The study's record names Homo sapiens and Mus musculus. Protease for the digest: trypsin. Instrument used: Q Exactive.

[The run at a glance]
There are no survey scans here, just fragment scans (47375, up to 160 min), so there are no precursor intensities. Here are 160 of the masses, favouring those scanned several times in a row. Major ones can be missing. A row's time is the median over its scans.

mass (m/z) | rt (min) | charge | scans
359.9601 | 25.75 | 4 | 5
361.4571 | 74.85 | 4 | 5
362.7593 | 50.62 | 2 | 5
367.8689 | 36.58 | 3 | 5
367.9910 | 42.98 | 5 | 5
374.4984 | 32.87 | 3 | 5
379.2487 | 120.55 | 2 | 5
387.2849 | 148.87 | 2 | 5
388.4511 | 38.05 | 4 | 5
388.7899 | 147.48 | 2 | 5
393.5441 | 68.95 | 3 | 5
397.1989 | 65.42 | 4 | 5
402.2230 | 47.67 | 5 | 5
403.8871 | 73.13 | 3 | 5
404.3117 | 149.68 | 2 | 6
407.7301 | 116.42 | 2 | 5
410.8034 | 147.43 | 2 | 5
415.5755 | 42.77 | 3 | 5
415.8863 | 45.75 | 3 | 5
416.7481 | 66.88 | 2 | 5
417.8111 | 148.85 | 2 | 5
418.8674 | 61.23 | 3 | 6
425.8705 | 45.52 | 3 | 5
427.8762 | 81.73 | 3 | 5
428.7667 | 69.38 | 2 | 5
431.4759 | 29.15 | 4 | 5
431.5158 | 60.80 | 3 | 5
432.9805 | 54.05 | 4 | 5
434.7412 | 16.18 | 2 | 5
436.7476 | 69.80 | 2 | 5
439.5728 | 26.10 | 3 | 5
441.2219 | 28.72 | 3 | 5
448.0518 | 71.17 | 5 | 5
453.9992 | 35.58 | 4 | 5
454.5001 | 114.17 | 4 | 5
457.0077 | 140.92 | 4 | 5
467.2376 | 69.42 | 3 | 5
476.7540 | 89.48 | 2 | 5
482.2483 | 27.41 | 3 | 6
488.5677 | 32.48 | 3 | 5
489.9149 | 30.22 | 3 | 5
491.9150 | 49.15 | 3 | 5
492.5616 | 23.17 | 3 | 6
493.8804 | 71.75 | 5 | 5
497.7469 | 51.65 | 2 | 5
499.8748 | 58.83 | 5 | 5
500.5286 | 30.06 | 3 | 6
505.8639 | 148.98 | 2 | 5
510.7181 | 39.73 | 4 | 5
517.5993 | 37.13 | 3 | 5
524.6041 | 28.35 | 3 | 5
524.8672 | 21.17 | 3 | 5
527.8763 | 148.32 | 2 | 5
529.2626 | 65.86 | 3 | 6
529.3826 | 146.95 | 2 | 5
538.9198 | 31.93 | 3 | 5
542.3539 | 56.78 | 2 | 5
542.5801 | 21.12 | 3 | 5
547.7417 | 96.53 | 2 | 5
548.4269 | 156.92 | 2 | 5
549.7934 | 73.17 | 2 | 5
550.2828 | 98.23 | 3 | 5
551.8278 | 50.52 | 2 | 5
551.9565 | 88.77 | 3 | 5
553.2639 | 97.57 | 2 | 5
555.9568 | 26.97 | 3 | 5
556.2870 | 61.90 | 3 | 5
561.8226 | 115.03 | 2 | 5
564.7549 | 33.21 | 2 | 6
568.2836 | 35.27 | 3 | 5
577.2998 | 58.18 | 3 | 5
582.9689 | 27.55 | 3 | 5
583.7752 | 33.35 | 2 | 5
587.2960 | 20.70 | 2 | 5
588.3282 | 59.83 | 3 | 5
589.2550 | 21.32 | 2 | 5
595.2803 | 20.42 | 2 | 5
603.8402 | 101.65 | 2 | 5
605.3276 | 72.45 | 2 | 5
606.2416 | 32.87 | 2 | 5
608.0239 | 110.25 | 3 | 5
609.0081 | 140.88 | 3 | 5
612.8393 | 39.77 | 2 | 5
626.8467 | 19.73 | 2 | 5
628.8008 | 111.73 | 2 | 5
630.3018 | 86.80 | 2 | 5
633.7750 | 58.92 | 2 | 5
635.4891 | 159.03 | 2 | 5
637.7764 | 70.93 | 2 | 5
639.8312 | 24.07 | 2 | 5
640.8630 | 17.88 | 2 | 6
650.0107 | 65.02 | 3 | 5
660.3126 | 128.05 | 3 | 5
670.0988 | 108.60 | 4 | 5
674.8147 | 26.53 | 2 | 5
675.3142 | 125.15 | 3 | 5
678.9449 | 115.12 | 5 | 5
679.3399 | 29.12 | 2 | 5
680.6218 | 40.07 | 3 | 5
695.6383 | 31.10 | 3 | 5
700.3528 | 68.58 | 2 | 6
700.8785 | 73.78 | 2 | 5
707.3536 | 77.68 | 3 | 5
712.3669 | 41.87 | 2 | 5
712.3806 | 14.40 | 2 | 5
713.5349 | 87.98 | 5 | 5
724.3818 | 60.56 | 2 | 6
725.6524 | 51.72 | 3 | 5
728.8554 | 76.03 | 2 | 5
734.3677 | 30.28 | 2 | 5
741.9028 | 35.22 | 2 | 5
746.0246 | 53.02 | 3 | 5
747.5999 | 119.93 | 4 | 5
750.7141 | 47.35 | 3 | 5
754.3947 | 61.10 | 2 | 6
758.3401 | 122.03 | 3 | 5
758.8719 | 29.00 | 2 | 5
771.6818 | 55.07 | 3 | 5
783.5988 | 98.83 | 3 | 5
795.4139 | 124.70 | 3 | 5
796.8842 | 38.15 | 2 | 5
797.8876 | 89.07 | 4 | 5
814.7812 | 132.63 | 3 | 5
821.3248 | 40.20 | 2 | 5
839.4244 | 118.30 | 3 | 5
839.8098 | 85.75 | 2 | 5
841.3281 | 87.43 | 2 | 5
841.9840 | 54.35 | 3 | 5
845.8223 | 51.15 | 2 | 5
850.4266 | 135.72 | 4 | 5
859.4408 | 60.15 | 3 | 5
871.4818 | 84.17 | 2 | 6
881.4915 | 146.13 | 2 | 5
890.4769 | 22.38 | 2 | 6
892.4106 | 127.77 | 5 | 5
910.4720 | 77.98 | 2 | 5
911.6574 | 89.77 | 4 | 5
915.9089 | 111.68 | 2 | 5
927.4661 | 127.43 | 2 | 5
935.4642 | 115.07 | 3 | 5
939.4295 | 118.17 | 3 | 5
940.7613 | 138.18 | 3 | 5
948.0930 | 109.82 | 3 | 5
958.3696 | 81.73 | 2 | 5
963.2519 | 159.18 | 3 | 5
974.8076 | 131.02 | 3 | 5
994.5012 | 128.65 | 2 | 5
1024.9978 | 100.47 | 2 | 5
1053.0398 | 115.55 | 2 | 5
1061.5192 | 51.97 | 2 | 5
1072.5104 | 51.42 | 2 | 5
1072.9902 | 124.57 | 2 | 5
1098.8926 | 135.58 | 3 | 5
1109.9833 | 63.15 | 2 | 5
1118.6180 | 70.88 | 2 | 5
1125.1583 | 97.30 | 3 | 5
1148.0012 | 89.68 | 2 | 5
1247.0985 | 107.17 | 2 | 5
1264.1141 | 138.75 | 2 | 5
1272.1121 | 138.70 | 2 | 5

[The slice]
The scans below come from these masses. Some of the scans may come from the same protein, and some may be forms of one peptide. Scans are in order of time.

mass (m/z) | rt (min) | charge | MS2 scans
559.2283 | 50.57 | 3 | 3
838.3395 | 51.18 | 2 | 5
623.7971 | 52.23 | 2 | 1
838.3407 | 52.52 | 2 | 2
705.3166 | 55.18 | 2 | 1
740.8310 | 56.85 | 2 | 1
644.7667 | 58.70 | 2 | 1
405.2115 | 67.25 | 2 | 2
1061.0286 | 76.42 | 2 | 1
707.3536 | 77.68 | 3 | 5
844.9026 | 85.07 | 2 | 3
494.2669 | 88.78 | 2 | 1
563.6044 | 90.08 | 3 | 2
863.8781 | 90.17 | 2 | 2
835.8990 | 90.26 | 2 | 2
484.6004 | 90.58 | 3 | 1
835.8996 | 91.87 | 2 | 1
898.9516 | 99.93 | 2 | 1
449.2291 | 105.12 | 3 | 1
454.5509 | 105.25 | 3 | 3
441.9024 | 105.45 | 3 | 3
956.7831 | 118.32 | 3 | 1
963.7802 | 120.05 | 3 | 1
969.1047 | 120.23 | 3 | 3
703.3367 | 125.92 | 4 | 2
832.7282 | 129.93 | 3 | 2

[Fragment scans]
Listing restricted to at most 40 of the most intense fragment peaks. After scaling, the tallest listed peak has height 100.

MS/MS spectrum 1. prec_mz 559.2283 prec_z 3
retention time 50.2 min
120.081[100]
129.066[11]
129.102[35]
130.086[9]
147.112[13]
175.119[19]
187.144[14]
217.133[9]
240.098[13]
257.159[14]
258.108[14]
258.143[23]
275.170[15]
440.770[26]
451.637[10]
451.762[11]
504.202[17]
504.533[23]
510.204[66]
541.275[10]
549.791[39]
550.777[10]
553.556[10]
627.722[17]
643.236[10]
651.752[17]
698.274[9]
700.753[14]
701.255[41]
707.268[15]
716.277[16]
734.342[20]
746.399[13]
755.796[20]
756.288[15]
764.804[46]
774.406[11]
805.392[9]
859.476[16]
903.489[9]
Likeliest peptide: FPESC(cam)QDEVRDQK and a calcium ion in place of two protons (+37.947 Da), position not fixed by the fragments - 90%
Source protein: Clustered mitochondria protein homolog (Cluh, Q5SW19, Mus musculus)
Identified fragments:
147.112: y1
275.170: y2
774.406: y6
651.752: y10(2+)
716.277: y11(2+)
764.804: y12(2+)
510.204: y12(3+)
701.255: b11(2+)
129.102: y1-H2O
130.086: y1-NH3
257.159: y2-H2O
258.143: y2-NH3
643.236: y10-NH3(2+)
707.268: y11-H2O(2+)
755.796: y12-H2O(2+)
756.288: b12-H2O(2+)
217.133: a2
553.556: prec-NH3(3+)
120.081: imm(F)

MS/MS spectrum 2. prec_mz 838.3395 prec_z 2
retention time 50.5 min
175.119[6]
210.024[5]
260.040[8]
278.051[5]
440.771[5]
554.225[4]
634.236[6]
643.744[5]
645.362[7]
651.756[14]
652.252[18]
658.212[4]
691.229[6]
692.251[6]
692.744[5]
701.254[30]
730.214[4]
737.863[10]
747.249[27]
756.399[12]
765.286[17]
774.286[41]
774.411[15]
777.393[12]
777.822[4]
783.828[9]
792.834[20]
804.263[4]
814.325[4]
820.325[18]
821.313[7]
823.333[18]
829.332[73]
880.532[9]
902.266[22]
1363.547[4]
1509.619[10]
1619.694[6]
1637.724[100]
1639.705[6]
The same neutral mass as scan 1, at another charge and at about the same time. The peaks in common include that scan's b11(2+), y6 and y10(2+).
Likeliest peptide: FPESC(cam)QDEVRDQK and a calcium ion in place of two protons (+37.947 Da), position not fixed by the fragments - 90%
Source protein: Clustered mitochondria protein homolog (Cluh, Q5SW19, Mus musculus)
Identified fragments:
645.362: y5
774.411: y6
651.756: y10(2+)
902.266: b7
643.744: b10(2+)
701.254: b11(2+)
765.286: b12(2+)
756.399: y6-H2O
692.251: b11-H2O(2+)
692.744: b11-NH3(2+)
829.332: prec-H2O(2+)
652.252: y10(2+) 13C

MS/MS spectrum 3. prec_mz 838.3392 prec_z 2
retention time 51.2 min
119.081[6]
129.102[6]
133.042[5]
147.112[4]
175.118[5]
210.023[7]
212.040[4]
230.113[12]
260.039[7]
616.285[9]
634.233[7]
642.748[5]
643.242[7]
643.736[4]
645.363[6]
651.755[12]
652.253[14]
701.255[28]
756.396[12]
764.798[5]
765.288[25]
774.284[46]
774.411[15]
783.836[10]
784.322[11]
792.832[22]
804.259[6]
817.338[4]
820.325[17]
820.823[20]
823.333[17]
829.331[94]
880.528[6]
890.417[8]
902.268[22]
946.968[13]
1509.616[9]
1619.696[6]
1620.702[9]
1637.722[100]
Same precursor as scan 2. A modification may sit on another residue here, which would move the fragments between the two sites. Recurring here: scan 2's b7, b10(2+), b11(2+), b12(2+), y5 and y6.
Likeliest peptide: FPESC(cam)QDEVRDQK plus a calcium ion in place of two protons (+37.947 Da), site not determined - 90%
Source protein: Clustered mitochondria protein homolog (Cluh, Q5SW19, Mus musculus)
Identified fragments:
147.112: y1
645.363: y5
774.411: y6
764.798: y12(2+)
902.268: b7
643.736: b10(2+)
701.255: b11(2+)
765.288: b12(2+)
129.102: y1-H2O
756.396: y6-H2O
829.331: prec-H2O(2+)
133.042: imm(C(cam))

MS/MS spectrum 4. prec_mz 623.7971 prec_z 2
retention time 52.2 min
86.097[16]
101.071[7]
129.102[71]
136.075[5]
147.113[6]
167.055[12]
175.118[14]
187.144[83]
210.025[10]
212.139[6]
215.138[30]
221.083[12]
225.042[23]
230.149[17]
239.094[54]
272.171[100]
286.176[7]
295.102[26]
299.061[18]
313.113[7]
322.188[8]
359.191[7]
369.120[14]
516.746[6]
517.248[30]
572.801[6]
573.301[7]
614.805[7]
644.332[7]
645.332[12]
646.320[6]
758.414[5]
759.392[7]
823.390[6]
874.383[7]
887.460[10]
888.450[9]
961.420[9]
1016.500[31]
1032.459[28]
Likeliest peptide: TIASDDGTVDPR - 99%
Source protein: Clustered mitochondria protein homolog (Cluh, Q5SW19, Mus musculus)
Identified fragments:
175.118: y1
272.171: y2
644.332: y6
874.383: y8
961.420: y9
1032.459: y10
215.138: b2
286.176: b3
187.144: a2
86.097: imm(L/I)

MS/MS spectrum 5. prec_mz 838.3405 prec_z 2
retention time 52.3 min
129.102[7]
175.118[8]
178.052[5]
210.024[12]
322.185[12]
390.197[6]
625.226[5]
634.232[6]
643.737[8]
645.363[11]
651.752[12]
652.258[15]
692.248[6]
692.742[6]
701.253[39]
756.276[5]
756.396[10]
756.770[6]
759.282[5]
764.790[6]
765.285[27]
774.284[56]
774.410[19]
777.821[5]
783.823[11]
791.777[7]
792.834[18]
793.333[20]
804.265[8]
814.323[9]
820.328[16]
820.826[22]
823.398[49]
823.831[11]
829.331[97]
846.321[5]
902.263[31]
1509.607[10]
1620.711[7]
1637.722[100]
The same precursor as scan 2, but 2 min later. The peaks in common include scan 2's b7, b10(2+), b11(2+), b12(2+), y5, y6 and y10(2+).
Likeliest peptide: FPESC(cam)QDEVRDQK + a calcium ion in place of two protons (+37.947 Da) (site open) - 90%
Source protein: Clustered mitochondria protein homolog (Cluh, Q5SW19, Mus musculus)
Identified fragments:
390.197: y3
645.363: y5
774.410: y6
651.752: y10(2+)
764.790: y12(2+)
902.263: b7
643.737: b10(2+)
701.253: b11(2+)
765.285: b12(2+)
129.102: y1-H2O
756.396: y6-H2O
692.248: b11-H2O(2+)
692.742: b11-NH3(2+)
756.276: b12-H2O(2+)
756.770: b12-NH3(2+)
829.331: prec-H2O(2+)
652.258: y10(2+) 13C

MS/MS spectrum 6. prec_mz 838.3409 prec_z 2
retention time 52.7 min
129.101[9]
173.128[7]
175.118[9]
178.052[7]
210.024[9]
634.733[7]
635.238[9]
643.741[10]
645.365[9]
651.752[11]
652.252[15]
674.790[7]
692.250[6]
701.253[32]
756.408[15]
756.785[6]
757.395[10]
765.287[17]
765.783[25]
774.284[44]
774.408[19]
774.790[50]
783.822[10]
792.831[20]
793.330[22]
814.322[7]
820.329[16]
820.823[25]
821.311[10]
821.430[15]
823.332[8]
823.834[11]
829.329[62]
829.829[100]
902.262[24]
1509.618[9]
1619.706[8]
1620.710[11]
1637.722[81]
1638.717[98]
Likeliest peptide: FPESC(cam)QDEVRDQK + a calcium ion in place of two protons (+37.947 Da) (site open) - 40%
Source protein: Clustered mitochondria protein homolog (Cluh, Q5SW19, Mus musculus), if the peptide is right
Identified fragments:
645.365: y5
774.408: y6
902.262: b7
643.741: b10(2+)
701.253: b11(2+)
765.287: b12(2+)
129.101: y1-H2O
634.733: b10-H2O(2+)
692.250: b11-H2O(2+)
829.329: prec-H2O(2+)
829.829: prec-NH3(2+)
635.238: b10-H2O(2+) 13C
765.783: b12(2+) 13C

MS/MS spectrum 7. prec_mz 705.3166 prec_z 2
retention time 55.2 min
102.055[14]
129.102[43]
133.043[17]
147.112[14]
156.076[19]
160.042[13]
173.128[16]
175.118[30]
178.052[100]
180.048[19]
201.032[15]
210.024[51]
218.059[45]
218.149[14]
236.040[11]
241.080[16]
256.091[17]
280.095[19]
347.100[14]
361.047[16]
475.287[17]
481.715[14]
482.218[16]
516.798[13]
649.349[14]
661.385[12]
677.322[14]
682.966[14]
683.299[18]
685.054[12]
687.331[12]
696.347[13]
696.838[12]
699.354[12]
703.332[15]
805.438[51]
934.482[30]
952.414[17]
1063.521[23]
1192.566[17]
Likeliest peptide: GC(cam)EEEGSSVSGLAK - 99%
Source protein: Clustered mitochondria protein homolog (Cluh, Q5SW19, Mus musculus)
Identified fragments:
147.112: y1
218.149: y2
475.287: y5
661.385: y7
805.438: y9
934.482: y10
1063.521: y11
1192.566: y12
218.059: b2
347.100: b3
129.102: y1-H2O
102.055: imm(E)
133.043: imm(C(cam))

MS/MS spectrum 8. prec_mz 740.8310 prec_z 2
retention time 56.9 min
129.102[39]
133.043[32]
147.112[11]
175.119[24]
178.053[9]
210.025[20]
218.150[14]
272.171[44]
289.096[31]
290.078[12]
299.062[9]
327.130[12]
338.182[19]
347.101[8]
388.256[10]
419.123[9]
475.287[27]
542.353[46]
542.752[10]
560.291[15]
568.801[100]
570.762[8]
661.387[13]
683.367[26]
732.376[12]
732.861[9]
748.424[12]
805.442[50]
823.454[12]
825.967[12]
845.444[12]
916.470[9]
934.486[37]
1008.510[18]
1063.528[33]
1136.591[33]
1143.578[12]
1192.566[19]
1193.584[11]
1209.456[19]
Relative to scan 7, the neutral mass is about 71.03 Da heavier. Shared peaks include scan 7's y1, y2, y5, y7, y9, y10, y11 and y12.
Likeliest peptide: AGC(cam)EEEGSSVSGLAK - 99%
Source protein: Clustered mitochondria protein homolog (Cluh, Q5SW19, Mus musculus)
Identified fragments:
147.112: y1
218.150: y2
388.256: y4
475.287: y5
661.387: y7
748.424: y8
805.442: y9
934.486: y10
1063.528: y11
1192.566: y12
289.096: b3
129.102: y1-H2O
916.470: y10-H2O
347.101: GC(cam)E internal
419.123: C(cam)EE internal
133.043: imm(C(cam))

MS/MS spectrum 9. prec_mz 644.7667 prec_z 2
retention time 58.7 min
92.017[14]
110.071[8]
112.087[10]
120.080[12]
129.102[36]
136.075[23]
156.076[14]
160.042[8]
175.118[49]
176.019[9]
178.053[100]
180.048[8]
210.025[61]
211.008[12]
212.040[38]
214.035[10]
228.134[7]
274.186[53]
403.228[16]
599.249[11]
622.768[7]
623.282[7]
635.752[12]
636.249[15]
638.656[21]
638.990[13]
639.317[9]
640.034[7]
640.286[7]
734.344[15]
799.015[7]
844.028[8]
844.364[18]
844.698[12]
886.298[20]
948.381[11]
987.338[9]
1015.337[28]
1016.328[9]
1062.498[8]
Likeliest peptide: no reliable match

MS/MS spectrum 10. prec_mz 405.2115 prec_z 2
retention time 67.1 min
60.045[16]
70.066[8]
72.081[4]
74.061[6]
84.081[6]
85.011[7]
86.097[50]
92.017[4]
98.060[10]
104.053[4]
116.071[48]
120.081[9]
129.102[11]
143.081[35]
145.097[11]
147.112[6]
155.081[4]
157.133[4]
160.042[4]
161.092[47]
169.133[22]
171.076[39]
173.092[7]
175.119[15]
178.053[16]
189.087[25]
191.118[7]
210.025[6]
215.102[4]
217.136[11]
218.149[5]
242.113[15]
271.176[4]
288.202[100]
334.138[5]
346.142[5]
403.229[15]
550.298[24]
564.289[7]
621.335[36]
Likeliest peptide: STAFDIR - 99%
Source protein: Clustered mitochondria protein homolog (Cluh, Q5SW19, Mus musculus)
Identified fragments:
175.119: y1
288.202: y2
403.229: y3
550.298: y4
621.335: y5
189.087: b2
271.176: y2-NH3
171.076: b2-H2O
242.113: b3-H2O
60.045: a1
161.092: a2
145.097: TA-CO internal
155.081: TA-H2O internal
173.092: TA internal
334.138: AFD internal
74.061: imm(T)
86.097: imm(L/I)
120.081: imm(F)

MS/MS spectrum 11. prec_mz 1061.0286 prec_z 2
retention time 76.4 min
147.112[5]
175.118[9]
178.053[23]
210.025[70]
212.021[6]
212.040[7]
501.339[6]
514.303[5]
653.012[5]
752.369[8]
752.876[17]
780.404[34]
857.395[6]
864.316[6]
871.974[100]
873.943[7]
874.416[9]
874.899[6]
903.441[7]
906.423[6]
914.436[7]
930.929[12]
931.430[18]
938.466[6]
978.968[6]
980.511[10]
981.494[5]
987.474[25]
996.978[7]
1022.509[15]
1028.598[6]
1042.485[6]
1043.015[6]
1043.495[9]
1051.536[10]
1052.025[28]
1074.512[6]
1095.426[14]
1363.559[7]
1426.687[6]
Likeliest peptide: FPESC(cam)QDEVRDQKQLLK via the M+1 peak - 90%
Source protein: Clustered mitochondria protein homolog (Cluh, Q5SW19, Mus musculus)
Identified fragments:
147.112: y1
501.339: y4
873.943: y14(2+)
938.466: y15(2+)
864.316: b7
1363.559: b11
930.929: b15(2+)
987.474: b16(2+)
978.968: b16-NH3(2+)
931.430: b15(2+) 13C

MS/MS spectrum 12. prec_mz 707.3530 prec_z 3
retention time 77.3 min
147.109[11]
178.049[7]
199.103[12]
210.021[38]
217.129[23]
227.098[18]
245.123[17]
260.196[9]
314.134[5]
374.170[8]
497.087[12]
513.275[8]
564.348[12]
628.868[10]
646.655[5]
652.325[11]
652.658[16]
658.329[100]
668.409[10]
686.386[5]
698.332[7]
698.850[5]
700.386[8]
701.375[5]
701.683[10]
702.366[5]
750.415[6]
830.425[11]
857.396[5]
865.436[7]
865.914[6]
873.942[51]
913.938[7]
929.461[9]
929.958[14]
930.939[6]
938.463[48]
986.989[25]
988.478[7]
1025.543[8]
Relative to scan 1, this peptide measures about 444.37 Da heavier. Shifted by that mass, divided by the ion's charge: that scan's y10(2+) to 873.942 (y14(2+) here), y11(2+) to 938.463 (y15(2+) here), y12(2+) to 986.989 (y16(2+) here), y12(3+) to 658.329 (y16(3+) here).
Likeliest peptide: FPESC(cam)QDEVRDQKQLLK - 99%
Source protein: Clustered mitochondria protein homolog (Cluh, Q5SW19, Mus musculus)
Identified fragments:
260.196: y2
564.348: y9(2+)
628.868: y10(2+)
686.386: y11(2+)
750.415: y12(2+)
830.425: y13(2+)
873.942: y14(2+)
938.463: y15(2+)
986.989: y16(2+)
658.329: y16(3+)
374.170: b3
865.436: y14-NH3(2+)
929.461: y15-H2O(2+)
929.958: y15-NH3(2+)
701.683: prec-NH3(3+)
314.134: PES internal

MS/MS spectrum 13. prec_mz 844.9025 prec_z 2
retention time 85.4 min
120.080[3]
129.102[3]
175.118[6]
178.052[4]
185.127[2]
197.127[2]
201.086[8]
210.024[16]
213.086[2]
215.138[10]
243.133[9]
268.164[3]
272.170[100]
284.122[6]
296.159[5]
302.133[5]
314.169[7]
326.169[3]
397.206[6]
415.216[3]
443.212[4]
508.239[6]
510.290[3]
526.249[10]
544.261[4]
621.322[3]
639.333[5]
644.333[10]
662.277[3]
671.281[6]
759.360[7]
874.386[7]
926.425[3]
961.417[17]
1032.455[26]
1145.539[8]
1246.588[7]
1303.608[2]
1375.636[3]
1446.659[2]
Relative to scan 4, this peptide measures about 442.21 Da heavier. The peaks in common include that scan's y1, y2, y6, y8, y9 and y10.
Likeliest peptide: ELAETIASDDGTVDPR - 99%
Source protein: Clustered mitochondria protein homolog (Cluh, Q5SW19, Mus musculus)
Identified fragments:
175.118: y1
272.170: y2
644.333: y6
759.360: y7
874.386: y8
961.417: y9
1032.455: y10
1145.539: y11
1246.588: y12
1375.636: y13
1446.659: y14
243.133: b2
314.169: b3
443.212: b4
544.261: b5
296.159: b3-H2O
526.249: b5-H2O
639.333: b6-H2O
215.138: a2
415.216: a4
185.127: LA internal
201.086: AE internal
213.086: DP internal
284.122: AET-H2O internal
302.133: AET internal

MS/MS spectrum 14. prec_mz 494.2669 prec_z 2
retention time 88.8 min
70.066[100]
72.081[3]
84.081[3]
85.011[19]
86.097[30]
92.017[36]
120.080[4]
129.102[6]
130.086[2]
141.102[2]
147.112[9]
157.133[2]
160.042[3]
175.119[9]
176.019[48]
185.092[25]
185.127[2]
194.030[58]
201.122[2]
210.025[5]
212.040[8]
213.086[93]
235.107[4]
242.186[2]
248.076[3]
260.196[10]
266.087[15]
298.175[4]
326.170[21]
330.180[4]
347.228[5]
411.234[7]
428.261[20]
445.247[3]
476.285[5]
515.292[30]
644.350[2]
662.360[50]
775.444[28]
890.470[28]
Likeliest peptide: PDIFSPGVR - 99%
Source protein: Clustered mitochondria protein homolog (Cluh, Q5SW19, Mus musculus)
Identified fragments:
175.119: y1
428.261: y4
515.292: y5
662.360: y6
775.444: y7
890.470: y8
213.086: b2
326.170: b3
411.234: y4-NH3
644.350: y6-H2O
185.092: a2
298.175: a3
235.107: FS internal
445.247: IFSP internal
70.066: imm(P)
72.081: imm(V)
86.097: imm(L/I)
120.080: imm(F)

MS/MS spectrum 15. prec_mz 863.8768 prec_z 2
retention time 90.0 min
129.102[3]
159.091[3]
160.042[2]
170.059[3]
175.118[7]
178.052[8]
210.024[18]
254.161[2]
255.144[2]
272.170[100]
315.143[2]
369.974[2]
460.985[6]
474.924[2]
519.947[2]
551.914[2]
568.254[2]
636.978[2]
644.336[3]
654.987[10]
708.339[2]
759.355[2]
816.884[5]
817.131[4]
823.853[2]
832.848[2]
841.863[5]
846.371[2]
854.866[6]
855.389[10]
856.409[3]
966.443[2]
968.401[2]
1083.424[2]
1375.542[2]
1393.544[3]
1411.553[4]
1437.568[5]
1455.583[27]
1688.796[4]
Likeliest peptide: no reliable match

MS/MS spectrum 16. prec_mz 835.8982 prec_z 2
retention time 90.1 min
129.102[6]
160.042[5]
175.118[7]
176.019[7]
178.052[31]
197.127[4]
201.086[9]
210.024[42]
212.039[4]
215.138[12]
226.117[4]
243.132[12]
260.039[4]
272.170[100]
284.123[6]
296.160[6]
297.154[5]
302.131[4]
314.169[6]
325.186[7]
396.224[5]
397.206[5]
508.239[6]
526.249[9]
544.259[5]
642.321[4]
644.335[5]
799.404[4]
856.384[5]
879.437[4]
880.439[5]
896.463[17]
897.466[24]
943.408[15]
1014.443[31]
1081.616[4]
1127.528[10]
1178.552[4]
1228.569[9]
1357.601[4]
Likeliest peptide: ELAETIASD(-h2o)DGTVDPR - 45%; ELAETIASDD(-h2o)GTVDPR - 45%
Positional isomers that this scan does not fully resolve.
Source protein: Clustered mitochondria protein homolog (Cluh, Q5SW19, Mus musculus)
Identified fragments under the best match:
175.118: y1
272.170: y2
644.335: y6
943.408: y9
1014.443: y10
1127.528: y11
1228.569: y12
243.132: b2
314.169: b3
544.259: b5
296.160: b3-H2O
526.249: b5-H2O
215.138: a2
201.086: AE internal
284.123: AET-H2O internal
302.131: AET internal

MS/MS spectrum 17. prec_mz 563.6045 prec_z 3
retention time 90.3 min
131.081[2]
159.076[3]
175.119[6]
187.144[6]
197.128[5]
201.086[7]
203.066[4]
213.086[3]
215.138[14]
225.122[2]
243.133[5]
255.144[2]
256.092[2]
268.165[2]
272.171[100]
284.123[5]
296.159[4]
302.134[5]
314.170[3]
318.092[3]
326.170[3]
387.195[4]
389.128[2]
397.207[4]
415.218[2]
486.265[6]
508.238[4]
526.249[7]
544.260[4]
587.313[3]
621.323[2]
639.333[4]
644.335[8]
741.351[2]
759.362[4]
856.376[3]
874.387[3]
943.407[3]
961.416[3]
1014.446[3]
Same neutral mass as scan 13, at another charge, but 5 min later. Recurring here: that scan's b3, b5, y1, y2, y6, y7, y8 and y9.
Likeliest peptide: ELAETIASDDGTVDPR - 95%
Source protein: Clustered mitochondria protein homolog (Cluh, Q5SW19, Mus musculus)
Identified fragments:
175.119: y1
272.171: y2
387.195: y3
486.265: y4
587.313: y5
644.335: y6
759.362: y7
874.387: y8
961.416: y9
243.133: b2
314.170: b3
544.260: b5
255.144: y2-NH3
741.351: y7-H2O
856.376: y8-H2O
943.407: y9-H2O
1014.446: y10-H2O
225.122: b2-H2O
296.159: b3-H2O
526.249: b5-H2O
639.333: b6-H2O
215.138: a2
131.081: AS-CO internal
159.076: AS internal
201.086: AE internal
203.066: SD internal
213.086: DP internal
284.123: AET-H2O internal
302.134: AET internal
318.092: SDD internal
389.128: ASDD internal
415.218: LAET internal

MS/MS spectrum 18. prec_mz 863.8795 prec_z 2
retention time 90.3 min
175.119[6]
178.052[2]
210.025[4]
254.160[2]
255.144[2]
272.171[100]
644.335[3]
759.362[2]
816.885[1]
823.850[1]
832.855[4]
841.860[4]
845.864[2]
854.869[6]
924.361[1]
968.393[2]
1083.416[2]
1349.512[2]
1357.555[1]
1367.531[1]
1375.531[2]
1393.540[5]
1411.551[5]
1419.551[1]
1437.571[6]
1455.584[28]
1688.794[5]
Likeliest peptide: ELAETIASDDGTVDPR with a calcium ion in place of two protons (+37.947 Da) (unlocalised) - 40%
Source protein: Clustered mitochondria protein homolog (Cluh, Q5SW19, Mus musculus), if the peptide is right
Identified fragments:
175.119: y1
272.171: y2
644.335: y6
759.362: y7
968.393: b9
1083.416: b10
1455.584: b14
254.160: y2-H2O
255.144: y2-NH3
1437.571: b14-H2O
854.869: prec-H2O(2+)

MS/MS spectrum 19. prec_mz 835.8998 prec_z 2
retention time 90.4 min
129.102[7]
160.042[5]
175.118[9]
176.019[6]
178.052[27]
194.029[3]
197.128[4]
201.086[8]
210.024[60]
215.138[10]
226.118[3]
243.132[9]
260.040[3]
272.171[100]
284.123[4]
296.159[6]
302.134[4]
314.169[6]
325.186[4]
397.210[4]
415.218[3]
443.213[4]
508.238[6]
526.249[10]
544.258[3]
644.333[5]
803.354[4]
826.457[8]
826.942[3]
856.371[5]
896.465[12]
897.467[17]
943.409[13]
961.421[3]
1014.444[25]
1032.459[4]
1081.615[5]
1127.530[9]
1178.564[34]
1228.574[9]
Likeliest peptide: unidentified

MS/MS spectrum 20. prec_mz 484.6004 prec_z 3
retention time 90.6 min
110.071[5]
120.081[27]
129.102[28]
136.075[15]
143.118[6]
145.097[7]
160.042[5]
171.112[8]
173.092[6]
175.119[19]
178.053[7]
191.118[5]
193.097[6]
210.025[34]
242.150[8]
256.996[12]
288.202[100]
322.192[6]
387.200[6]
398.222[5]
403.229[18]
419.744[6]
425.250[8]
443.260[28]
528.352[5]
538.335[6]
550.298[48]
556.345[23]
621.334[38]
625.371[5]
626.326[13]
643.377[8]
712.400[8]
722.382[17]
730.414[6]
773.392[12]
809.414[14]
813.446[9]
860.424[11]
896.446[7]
Against scan 10, the neutral mass is about 642.37 Da heavier. Shared peaks include that scan's y1, y2, y3, y4 and y5.
Likeliest peptide: KAVGSISSTAFDIR - 99%
Source protein: Clustered mitochondria protein homolog (Cluh, Q5SW19, Mus musculus)
Identified fragments:
175.119: y1
288.202: y2
403.229: y3
550.298: y4
621.334: y5
722.382: y6
809.414: y7
896.446: y8
443.260: b5
556.345: b6
643.377: b7
322.192: b7(2+)
730.414: b8
425.250: b5-H2O
538.335: b6-H2O
625.371: b7-H2O
712.400: b8-H2O
813.446: b9-H2O
528.352: a6
143.118: AV-CO internal
145.097: TA-CO internal
171.112: AV internal
173.092: TA internal
120.081: imm(F)

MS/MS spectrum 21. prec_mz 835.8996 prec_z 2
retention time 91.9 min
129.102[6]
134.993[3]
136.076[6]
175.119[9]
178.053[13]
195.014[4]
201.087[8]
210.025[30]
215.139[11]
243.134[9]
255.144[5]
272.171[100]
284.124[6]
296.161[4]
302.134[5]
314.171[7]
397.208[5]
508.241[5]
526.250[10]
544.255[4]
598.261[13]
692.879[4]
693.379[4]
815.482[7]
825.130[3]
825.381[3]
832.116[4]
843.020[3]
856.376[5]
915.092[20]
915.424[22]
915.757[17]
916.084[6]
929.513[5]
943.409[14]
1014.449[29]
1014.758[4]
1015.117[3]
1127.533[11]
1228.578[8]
Likeliest peptide: ELAETIASDD(-h2o)GTVDPR - 25%; ELAETIASD(-h2o)DGTVDPR - 25%; ELAETIASDDGTVD(-h2o)PR - 25%; ELAETIASDDGT(-h2o)VDPR - 15%
Positional isomers that this scan does not fully resolve.
Source protein: Clustered mitochondria protein homolog (Cluh, Q5SW19, Mus musculus)
Identified fragments under the best match:
175.119: y1
272.171: y2
856.376: y8
943.409: y9
1014.449: y10
1127.533: y11
1228.578: y12
243.134: b2
314.171: b3
544.255: b5
255.144: y2-NH3
296.161: b3-H2O
526.250: b5-H2O
215.139: a2
201.087: AE internal
284.124: AET-H2O internal
302.134: AET internal

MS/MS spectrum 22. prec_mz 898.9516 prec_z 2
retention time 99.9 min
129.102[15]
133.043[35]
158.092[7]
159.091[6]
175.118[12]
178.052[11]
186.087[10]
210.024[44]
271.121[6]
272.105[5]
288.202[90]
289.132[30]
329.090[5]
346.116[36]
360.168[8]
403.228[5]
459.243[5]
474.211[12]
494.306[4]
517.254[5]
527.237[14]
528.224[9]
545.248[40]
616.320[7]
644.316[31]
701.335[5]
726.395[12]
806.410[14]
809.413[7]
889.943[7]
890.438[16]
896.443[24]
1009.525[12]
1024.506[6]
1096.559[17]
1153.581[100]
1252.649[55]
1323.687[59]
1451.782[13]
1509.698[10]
Compared with scan 20, this peptide measures about 345.11 Da heavier. Recurring here: scan 20's y1, y2, y3, y7 and y8.
Likeliest peptide: NAC(cam)KAVGSISSTAFDIR - 99%
Source protein: Clustered mitochondria protein homolog (Cluh, Q5SW19, Mus musculus)
Identified fragments:
175.118: y1
288.202: y2
403.228: y3
809.413: y7
896.443: y8
1009.525: y9
1096.559: y10
1153.581: y11
1252.649: y12
1323.687: y13
1451.782: y14
726.395: y14(2+)
806.410: y15(2+)
186.087: b2
346.116: b3
474.211: b4
545.248: b5
644.316: b6
701.335: b7
1509.698: b15
329.090: b3-NH3
527.237: b5-H2O
528.224: b5-NH3
158.092: a2
517.254: a5
616.320: a6
889.943: prec-H2O(2+)
890.438: prec-NH3(2+)
289.132: C(cam)K internal
360.168: AC(cam)K internal
133.043: imm(C(cam))

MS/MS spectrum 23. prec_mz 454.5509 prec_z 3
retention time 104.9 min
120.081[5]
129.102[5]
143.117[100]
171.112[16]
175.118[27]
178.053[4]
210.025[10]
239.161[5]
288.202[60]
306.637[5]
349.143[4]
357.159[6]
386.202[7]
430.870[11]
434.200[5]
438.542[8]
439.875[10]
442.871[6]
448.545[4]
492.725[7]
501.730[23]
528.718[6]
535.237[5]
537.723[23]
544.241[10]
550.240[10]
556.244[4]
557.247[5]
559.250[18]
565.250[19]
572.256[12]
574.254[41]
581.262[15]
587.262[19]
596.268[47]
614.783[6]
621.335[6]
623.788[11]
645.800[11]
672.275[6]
Likeliest peptide: AVGSISSTAFDIR with a calcium ion in place of two protons (+37.947 Da) (unlocalised) - 35%
Source protein: Clustered mitochondria protein homolog (Cluh, Q5SW19, Mus musculus), if the peptide is right
Identified fragments:
175.118: y1
288.202: y2
596.268: y11(2+)
645.800: y12(2+)
430.870: y12(3+)
171.112: b2
587.262: y11-H2O(2+)
143.117: a2
448.545: prec-H2O(3+)
120.081: imm(F)

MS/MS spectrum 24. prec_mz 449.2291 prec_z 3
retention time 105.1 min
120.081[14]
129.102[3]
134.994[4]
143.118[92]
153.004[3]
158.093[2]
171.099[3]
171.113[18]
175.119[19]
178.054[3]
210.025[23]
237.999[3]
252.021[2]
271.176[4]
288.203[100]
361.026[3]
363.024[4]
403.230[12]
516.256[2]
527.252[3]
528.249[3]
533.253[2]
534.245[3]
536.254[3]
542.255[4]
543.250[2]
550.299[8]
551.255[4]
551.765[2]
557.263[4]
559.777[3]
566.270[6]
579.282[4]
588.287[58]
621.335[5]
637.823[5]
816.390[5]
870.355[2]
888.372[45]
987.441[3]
Likeliest peptide: unassigned

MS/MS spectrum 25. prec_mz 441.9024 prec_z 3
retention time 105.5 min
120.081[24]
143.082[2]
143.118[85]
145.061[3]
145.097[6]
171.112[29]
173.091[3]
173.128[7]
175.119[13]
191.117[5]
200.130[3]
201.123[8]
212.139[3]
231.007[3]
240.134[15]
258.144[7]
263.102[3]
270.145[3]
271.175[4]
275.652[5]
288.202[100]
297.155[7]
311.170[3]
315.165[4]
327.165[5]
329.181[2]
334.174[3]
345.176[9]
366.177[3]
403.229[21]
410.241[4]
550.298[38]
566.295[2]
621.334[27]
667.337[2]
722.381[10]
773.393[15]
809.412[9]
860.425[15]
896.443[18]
Against scan 20, the neutral mass is about 128.09 Da lighter. Recurring here: that scan's y1, y2, y3, y4, y5, y6, y7 and y8. Shifted by that mass: scan 20's b5 to 315.165 (b4 here).
Likeliest peptide: AVGSISSTAFDIR - 99%
Source protein: Clustered mitochondria protein homolog (Cluh, Q5SW19, Mus musculus)
Identified fragments:
175.119: y1
288.202: y2
403.229: y3
550.298: y4
275.652: y4(2+)
621.334: y5
311.170: y5(2+)
722.381: y6
809.412: y7
896.443: y8
171.112: b2
315.165: b4
271.175: y2-NH3
297.155: b4-H2O
410.241: b5-H2O
143.118: a2
145.061: GS internal
145.097: TA-CO internal
173.091: TA internal
173.128: SI-CO internal
201.123: SI internal
240.134: GSI-H2O internal
258.144: GSI internal
263.102: FD internal
345.176: GSIS internal
120.081: imm(F)

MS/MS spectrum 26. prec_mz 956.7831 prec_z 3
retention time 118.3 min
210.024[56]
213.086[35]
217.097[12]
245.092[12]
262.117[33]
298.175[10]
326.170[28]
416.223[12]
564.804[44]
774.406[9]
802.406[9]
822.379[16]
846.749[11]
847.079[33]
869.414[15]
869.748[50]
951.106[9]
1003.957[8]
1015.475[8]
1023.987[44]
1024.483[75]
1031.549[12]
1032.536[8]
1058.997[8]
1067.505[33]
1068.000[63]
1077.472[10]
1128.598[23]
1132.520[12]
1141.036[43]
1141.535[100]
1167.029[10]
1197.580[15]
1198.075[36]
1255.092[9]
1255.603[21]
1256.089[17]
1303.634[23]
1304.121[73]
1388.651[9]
Likeliest peptide: FNPDIFSPGVRFPESC(cam)Q(deam)DEVRDQK - 30%; FNPDIFSPGVRFPESC(cam)QDEVRDQ(deam)K - 5%
Positional isomers that this scan does not fully resolve.
Source protein: Clustered mitochondria protein homolog (Cluh, Q5SW19, Mus musculus), if the peptide is right
Identified fragments under the best match:
774.406: y6
1024.483: y17(2+)
1068.000: y18(2+)
1141.535: y19(2+)
1198.075: y20(2+)
1255.603: y21(2+)
1304.121: y22(2+)
869.748: y22(3+)
262.117: b2
802.406: b14(2+)
1015.475: y17-H2O(2+)
1058.997: y18-H2O(2+)
1132.520: y19-H2O(2+)
245.092: b2-NH3
951.106: prec-NH3(3+)
213.086: PD internal
326.170: PDI internal

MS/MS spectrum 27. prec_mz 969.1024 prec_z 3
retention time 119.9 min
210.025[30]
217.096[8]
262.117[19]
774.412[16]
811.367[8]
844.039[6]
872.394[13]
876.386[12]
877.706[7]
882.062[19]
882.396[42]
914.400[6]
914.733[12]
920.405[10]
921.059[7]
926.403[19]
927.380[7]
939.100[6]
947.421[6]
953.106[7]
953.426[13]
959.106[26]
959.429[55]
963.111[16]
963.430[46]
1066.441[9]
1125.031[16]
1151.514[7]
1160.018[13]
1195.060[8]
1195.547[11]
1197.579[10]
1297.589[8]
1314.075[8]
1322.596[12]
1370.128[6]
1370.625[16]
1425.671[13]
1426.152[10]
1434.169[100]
Likeliest peptide: FNPDIFSPGVRFPESC(cam)QDEVRDQK with a calcium ion in place of two protons (+37.947 Da) (unlocalised) - 40%
Source protein: Clustered mitochondria protein homolog (Cluh, Q5SW19, Mus musculus), if the peptide is right
Identified fragments:
774.412: y6
927.380: y7
1160.018: y19(2+)
1322.596: y22(2+)
882.062: y22(3+)
262.117: b2
1066.441: b18(2+)
1151.514: y19-NH3(2+)
1314.075: y22-NH3(2+)
1370.625: y23-H2O(2+)
963.111: prec-H2O(3+)
963.430: prec-NH3(3+)
882.396: y22(3+) 13C

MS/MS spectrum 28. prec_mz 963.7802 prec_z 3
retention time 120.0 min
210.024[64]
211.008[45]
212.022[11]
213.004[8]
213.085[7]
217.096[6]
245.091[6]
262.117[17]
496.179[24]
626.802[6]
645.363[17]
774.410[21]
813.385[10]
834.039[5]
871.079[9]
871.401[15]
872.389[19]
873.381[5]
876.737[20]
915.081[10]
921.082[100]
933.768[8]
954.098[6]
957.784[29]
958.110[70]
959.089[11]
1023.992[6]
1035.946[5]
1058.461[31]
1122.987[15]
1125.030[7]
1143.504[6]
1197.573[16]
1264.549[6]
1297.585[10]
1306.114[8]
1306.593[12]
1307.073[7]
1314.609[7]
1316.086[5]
Likeliest peptide: FNPDIFSPGVRFPESC(cam)QDEVRDQK and a sodium ion in place of a proton (+21.982 Da), position not fixed by the fragments - 40%
Source protein: Clustered mitochondria protein homolog (Cluh, Q5SW19, Mus musculus), if the peptide is right
Identified fragments:
645.363: y5
774.410: y6
1264.549: y10
1023.992: y17(2+)
1197.573: y20(2+)
1314.609: y22(2+)
876.737: y22(3+)
262.117: b2
496.179: b4
626.802: b11(2+)
813.385: b14(2+)
1058.461: b18(2+)
1122.987: b19(2+)
1306.114: y22-NH3(2+)
245.091: b2-NH3
957.784: prec-H2O(3+)
958.110: prec-NH3(3+)

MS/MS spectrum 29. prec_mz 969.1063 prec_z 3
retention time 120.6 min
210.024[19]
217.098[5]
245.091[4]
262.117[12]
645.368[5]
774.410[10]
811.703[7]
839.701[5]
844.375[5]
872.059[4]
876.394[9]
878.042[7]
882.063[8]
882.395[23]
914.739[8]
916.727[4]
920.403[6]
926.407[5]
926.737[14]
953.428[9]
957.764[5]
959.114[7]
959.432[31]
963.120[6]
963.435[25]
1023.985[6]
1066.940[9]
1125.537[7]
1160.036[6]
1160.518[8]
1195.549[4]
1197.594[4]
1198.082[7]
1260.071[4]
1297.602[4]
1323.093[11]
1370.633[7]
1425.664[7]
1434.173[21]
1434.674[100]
Likeliest peptide: FNPDIFSPGVRFPESC(cam)QDEVRDQK, carrying a potassium ion in place of a proton (+37.956 Da) at an undetermined site - 40%
Source protein: Clustered mitochondria protein homolog (Cluh, Q5SW19, Mus musculus), if the peptide is right
Identified fragments:
645.368: y5
774.410: y6
1160.036: y19(2+)
882.063: y22(3+)
262.117: b2
1160.518: y9-NH3
1370.633: y23-H2O(2+)
245.091: b2-NH3
963.435: prec-NH3(3+)
882.395: y22(3+) 13C

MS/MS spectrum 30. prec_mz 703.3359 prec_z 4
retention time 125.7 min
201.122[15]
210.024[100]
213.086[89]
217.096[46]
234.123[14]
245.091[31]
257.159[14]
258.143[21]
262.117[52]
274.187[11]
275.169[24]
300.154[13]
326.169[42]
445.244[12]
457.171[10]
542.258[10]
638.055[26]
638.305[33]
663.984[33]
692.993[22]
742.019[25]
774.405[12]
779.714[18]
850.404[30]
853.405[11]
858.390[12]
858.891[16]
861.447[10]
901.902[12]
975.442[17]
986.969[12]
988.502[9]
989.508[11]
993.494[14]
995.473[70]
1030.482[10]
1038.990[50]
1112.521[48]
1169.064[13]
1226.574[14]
Likeliest peptide: FNPDIFSPGVRFPESCQDEVRDQK - 90%
Source protein: Clustered mitochondria protein homolog (Cluh, Q5SW19, Mus musculus)
Identified fragments:
275.169: y2
774.405: y6
995.473: y17(2+)
663.984: y17(3+)
1038.990: y18(2+)
692.993: y18(3+)
1112.521: y19(2+)
742.019: y19(3+)
1169.064: y20(2+)
779.714: y20(3+)
1226.574: y21(2+)
850.404: y22(3+)
638.055: y22(4+)
262.117: b2
257.159: y2-H2O
258.143: y2-NH3
986.969: y17-NH3(2+)
1030.482: y18-NH3(2+)
245.091: b2-NH3
457.171: b4-NH3
234.123: a2
213.086: PD internal
326.169: PDI internal
445.244: IFSP internal
638.305: y22(4+) 13C

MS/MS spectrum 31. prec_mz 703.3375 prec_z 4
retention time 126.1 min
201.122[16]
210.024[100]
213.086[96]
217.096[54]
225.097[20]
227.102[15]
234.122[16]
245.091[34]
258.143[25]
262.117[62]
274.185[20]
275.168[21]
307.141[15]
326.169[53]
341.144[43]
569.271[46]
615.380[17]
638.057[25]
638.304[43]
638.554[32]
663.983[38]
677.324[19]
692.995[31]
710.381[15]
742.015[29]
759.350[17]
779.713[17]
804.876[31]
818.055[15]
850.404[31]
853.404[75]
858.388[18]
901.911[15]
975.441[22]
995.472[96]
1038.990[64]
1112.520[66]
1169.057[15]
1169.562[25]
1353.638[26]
Same precursor as scan 30 and at about the same time. Recurring here: that scan's y18(2+), y18(3+), y19(2+), y19(3+), y20(2+), y20(3+), y22(3+) and y22(4+).
Likeliest peptide: FNPDIFSPGVRFPESCQDEVRDQK - 90%
Source protein: Clustered mitochondria protein homolog (Cluh, Q5SW19, Mus musculus)
Identified fragments:
275.168: y2
995.472: y17(2+)
663.983: y17(3+)
1038.990: y18(2+)
692.995: y18(3+)
1112.520: y19(2+)
742.015: y19(3+)
1169.057: y20(2+)
779.713: y20(3+)
818.055: y21(3+)
850.404: y22(3+)
638.057: y22(4+)
262.117: b2
258.143: y2-NH3
245.091: b2-NH3
569.271: b5-H2O
234.122: a2
213.086: PD internal
227.102: PE internal
326.169: PDI internal
638.304: y22(4+) 13C
638.554: y22(4+) 13C2
1169.562: y20(2+) 13C

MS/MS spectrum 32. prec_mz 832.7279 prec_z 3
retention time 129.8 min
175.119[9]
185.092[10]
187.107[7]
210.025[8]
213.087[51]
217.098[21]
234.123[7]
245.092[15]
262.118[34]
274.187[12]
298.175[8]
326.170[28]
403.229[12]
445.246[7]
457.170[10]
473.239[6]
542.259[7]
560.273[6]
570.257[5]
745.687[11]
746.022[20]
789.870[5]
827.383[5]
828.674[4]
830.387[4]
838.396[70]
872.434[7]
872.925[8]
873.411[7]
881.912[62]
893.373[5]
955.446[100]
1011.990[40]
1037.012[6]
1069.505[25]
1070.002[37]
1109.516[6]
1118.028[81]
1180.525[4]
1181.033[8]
Compared with scan 30, the neutral mass is about 314.15 Da lighter. Recurring here: scan 30's b2. Shifted by that mass, divided by the ion's charge: scan 30's y17(2+) to 838.396 (y14(2+) here), y18(2+) to 881.912 (y15(2+) here), y19(2+) to 955.446 (y16(2+) here), y20(2+) to 1011.990 (y17(2+) here), y21(2+) to 1069.505 (y18(2+) here).
Likeliest peptide: FNPDIFSPGVRFPESC(cam)QDEVR - 99%
Source protein: Clustered mitochondria protein homolog (Cluh, Q5SW19, Mus musculus)
Identified fragments:
175.119: y1
274.187: y2
403.229: y3
893.373: y7
789.870: y13(2+)
838.396: y14(2+)
881.912: y15(2+)
955.446: y16(2+)
1011.990: y17(2+)
1069.505: y18(2+)
1118.028: y19(2+)
745.687: y19(3+)
262.118: b2
1109.516: y19-NH3(2+)
245.092: b2-NH3
457.170: b4-NH3
570.257: b5-NH3
234.123: a2
185.092: SP internal
213.087: PD internal
326.170: PDI internal
445.246: IFSP internal
473.239: PDIF internal
560.273: PDIFS internal
746.022: y19(3+) 13C
1070.002: y18(2+) 13C

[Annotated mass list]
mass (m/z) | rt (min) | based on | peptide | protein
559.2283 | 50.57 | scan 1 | FPESC(cam)QDEVRDQK and a calcium ion in place of two protons (+37.947 Da), position not fixed by the fragments | Cluh
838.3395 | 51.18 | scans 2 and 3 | FPESC(cam)QDEVRDQK + a calcium ion in place of two protons (+37.947 Da) (site open) | Cluh
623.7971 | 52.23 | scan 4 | TIASDDGTVDPR | Cluh
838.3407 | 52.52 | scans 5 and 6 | FPESC(cam)QDEVRDQK, carrying a calcium ion in place of two protons (+37.947 Da) at an undetermined site | Cluh
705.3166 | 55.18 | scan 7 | GC(cam)EEEGSSVSGLAK | Cluh
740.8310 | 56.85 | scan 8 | AGC(cam)EEEGSSVSGLAK | Cluh
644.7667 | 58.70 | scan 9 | not assigned | -
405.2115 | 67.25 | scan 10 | STAFDIR | Cluh
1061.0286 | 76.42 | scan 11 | FPESC(cam)QDEVRDQKQLLK via the M+1 peak | Cluh
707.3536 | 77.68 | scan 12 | FPESC(cam)QDEVRDQKQLLK | Cluh
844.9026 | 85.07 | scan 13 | ELAETIASDDGTVDPR | Cluh
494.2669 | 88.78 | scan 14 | PDIFSPGVR | Cluh
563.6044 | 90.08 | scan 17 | ELAETIASDDGTVDPR | Cluh
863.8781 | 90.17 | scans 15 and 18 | ELAETIASDDGTVDPR plus a calcium ion in place of two protons (+37.947 Da), site not determined (only a guess) | Cluh, if the peptide is right
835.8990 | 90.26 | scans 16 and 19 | ELAETIASD(-h2o)DGTVDPR (site uncertain) | Cluh
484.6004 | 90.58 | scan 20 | KAVGSISSTAFDIR | Cluh
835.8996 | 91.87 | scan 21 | ELAETIASDD(-h2o)GTVDPR (site uncertain) | Cluh
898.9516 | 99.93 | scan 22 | NAC(cam)KAVGSISSTAFDIR | Cluh
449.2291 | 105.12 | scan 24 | not assigned | -
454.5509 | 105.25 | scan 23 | AVGSISSTAFDIR with a calcium ion in place of two protons (+37.947 Da) (unlocalised) (only a guess) | Cluh, if the peptide is right
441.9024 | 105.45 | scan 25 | AVGSISSTAFDIR | Cluh
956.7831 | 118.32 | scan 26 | FNPDIFSPGVRFPESC(cam)Q(deam)DEVRDQK (only a guess) | Cluh, if the peptide is right
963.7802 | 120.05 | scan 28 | FNPDIFSPGVRFPESC(cam)QDEVRDQK, carrying a sodium ion in place of a proton (+21.982 Da) at an undetermined site (only a guess) | Cluh, if the peptide is right
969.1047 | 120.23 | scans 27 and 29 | FNPDIFSPGVRFPESC(cam)QDEVRDQK + a potassium ion in place of a proton (+37.956 Da) (site open) (only a guess) | Cluh, if the peptide is right
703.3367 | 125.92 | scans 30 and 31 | FNPDIFSPGVRFPESCQDEVRDQK | Cluh
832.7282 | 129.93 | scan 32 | FNPDIFSPGVRFPESC(cam)QDEVR | Cluh

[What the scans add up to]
- Scans 1, 2, 3, 4, 5, 7, 8, 10, 11, 12, 13, 14, 16, 17, 20, 21, 22, 25, 30, 31 and 32: 13 peptides of Clustered mitochondria protein homolog (Cluh, Q5SW19, Mus musculus). These scans cover residues 663-677, 680-695 and 702-746 of its 1315 residues. Scans 6, 18, 23, 26, 27, 28 and 29 may belong here too.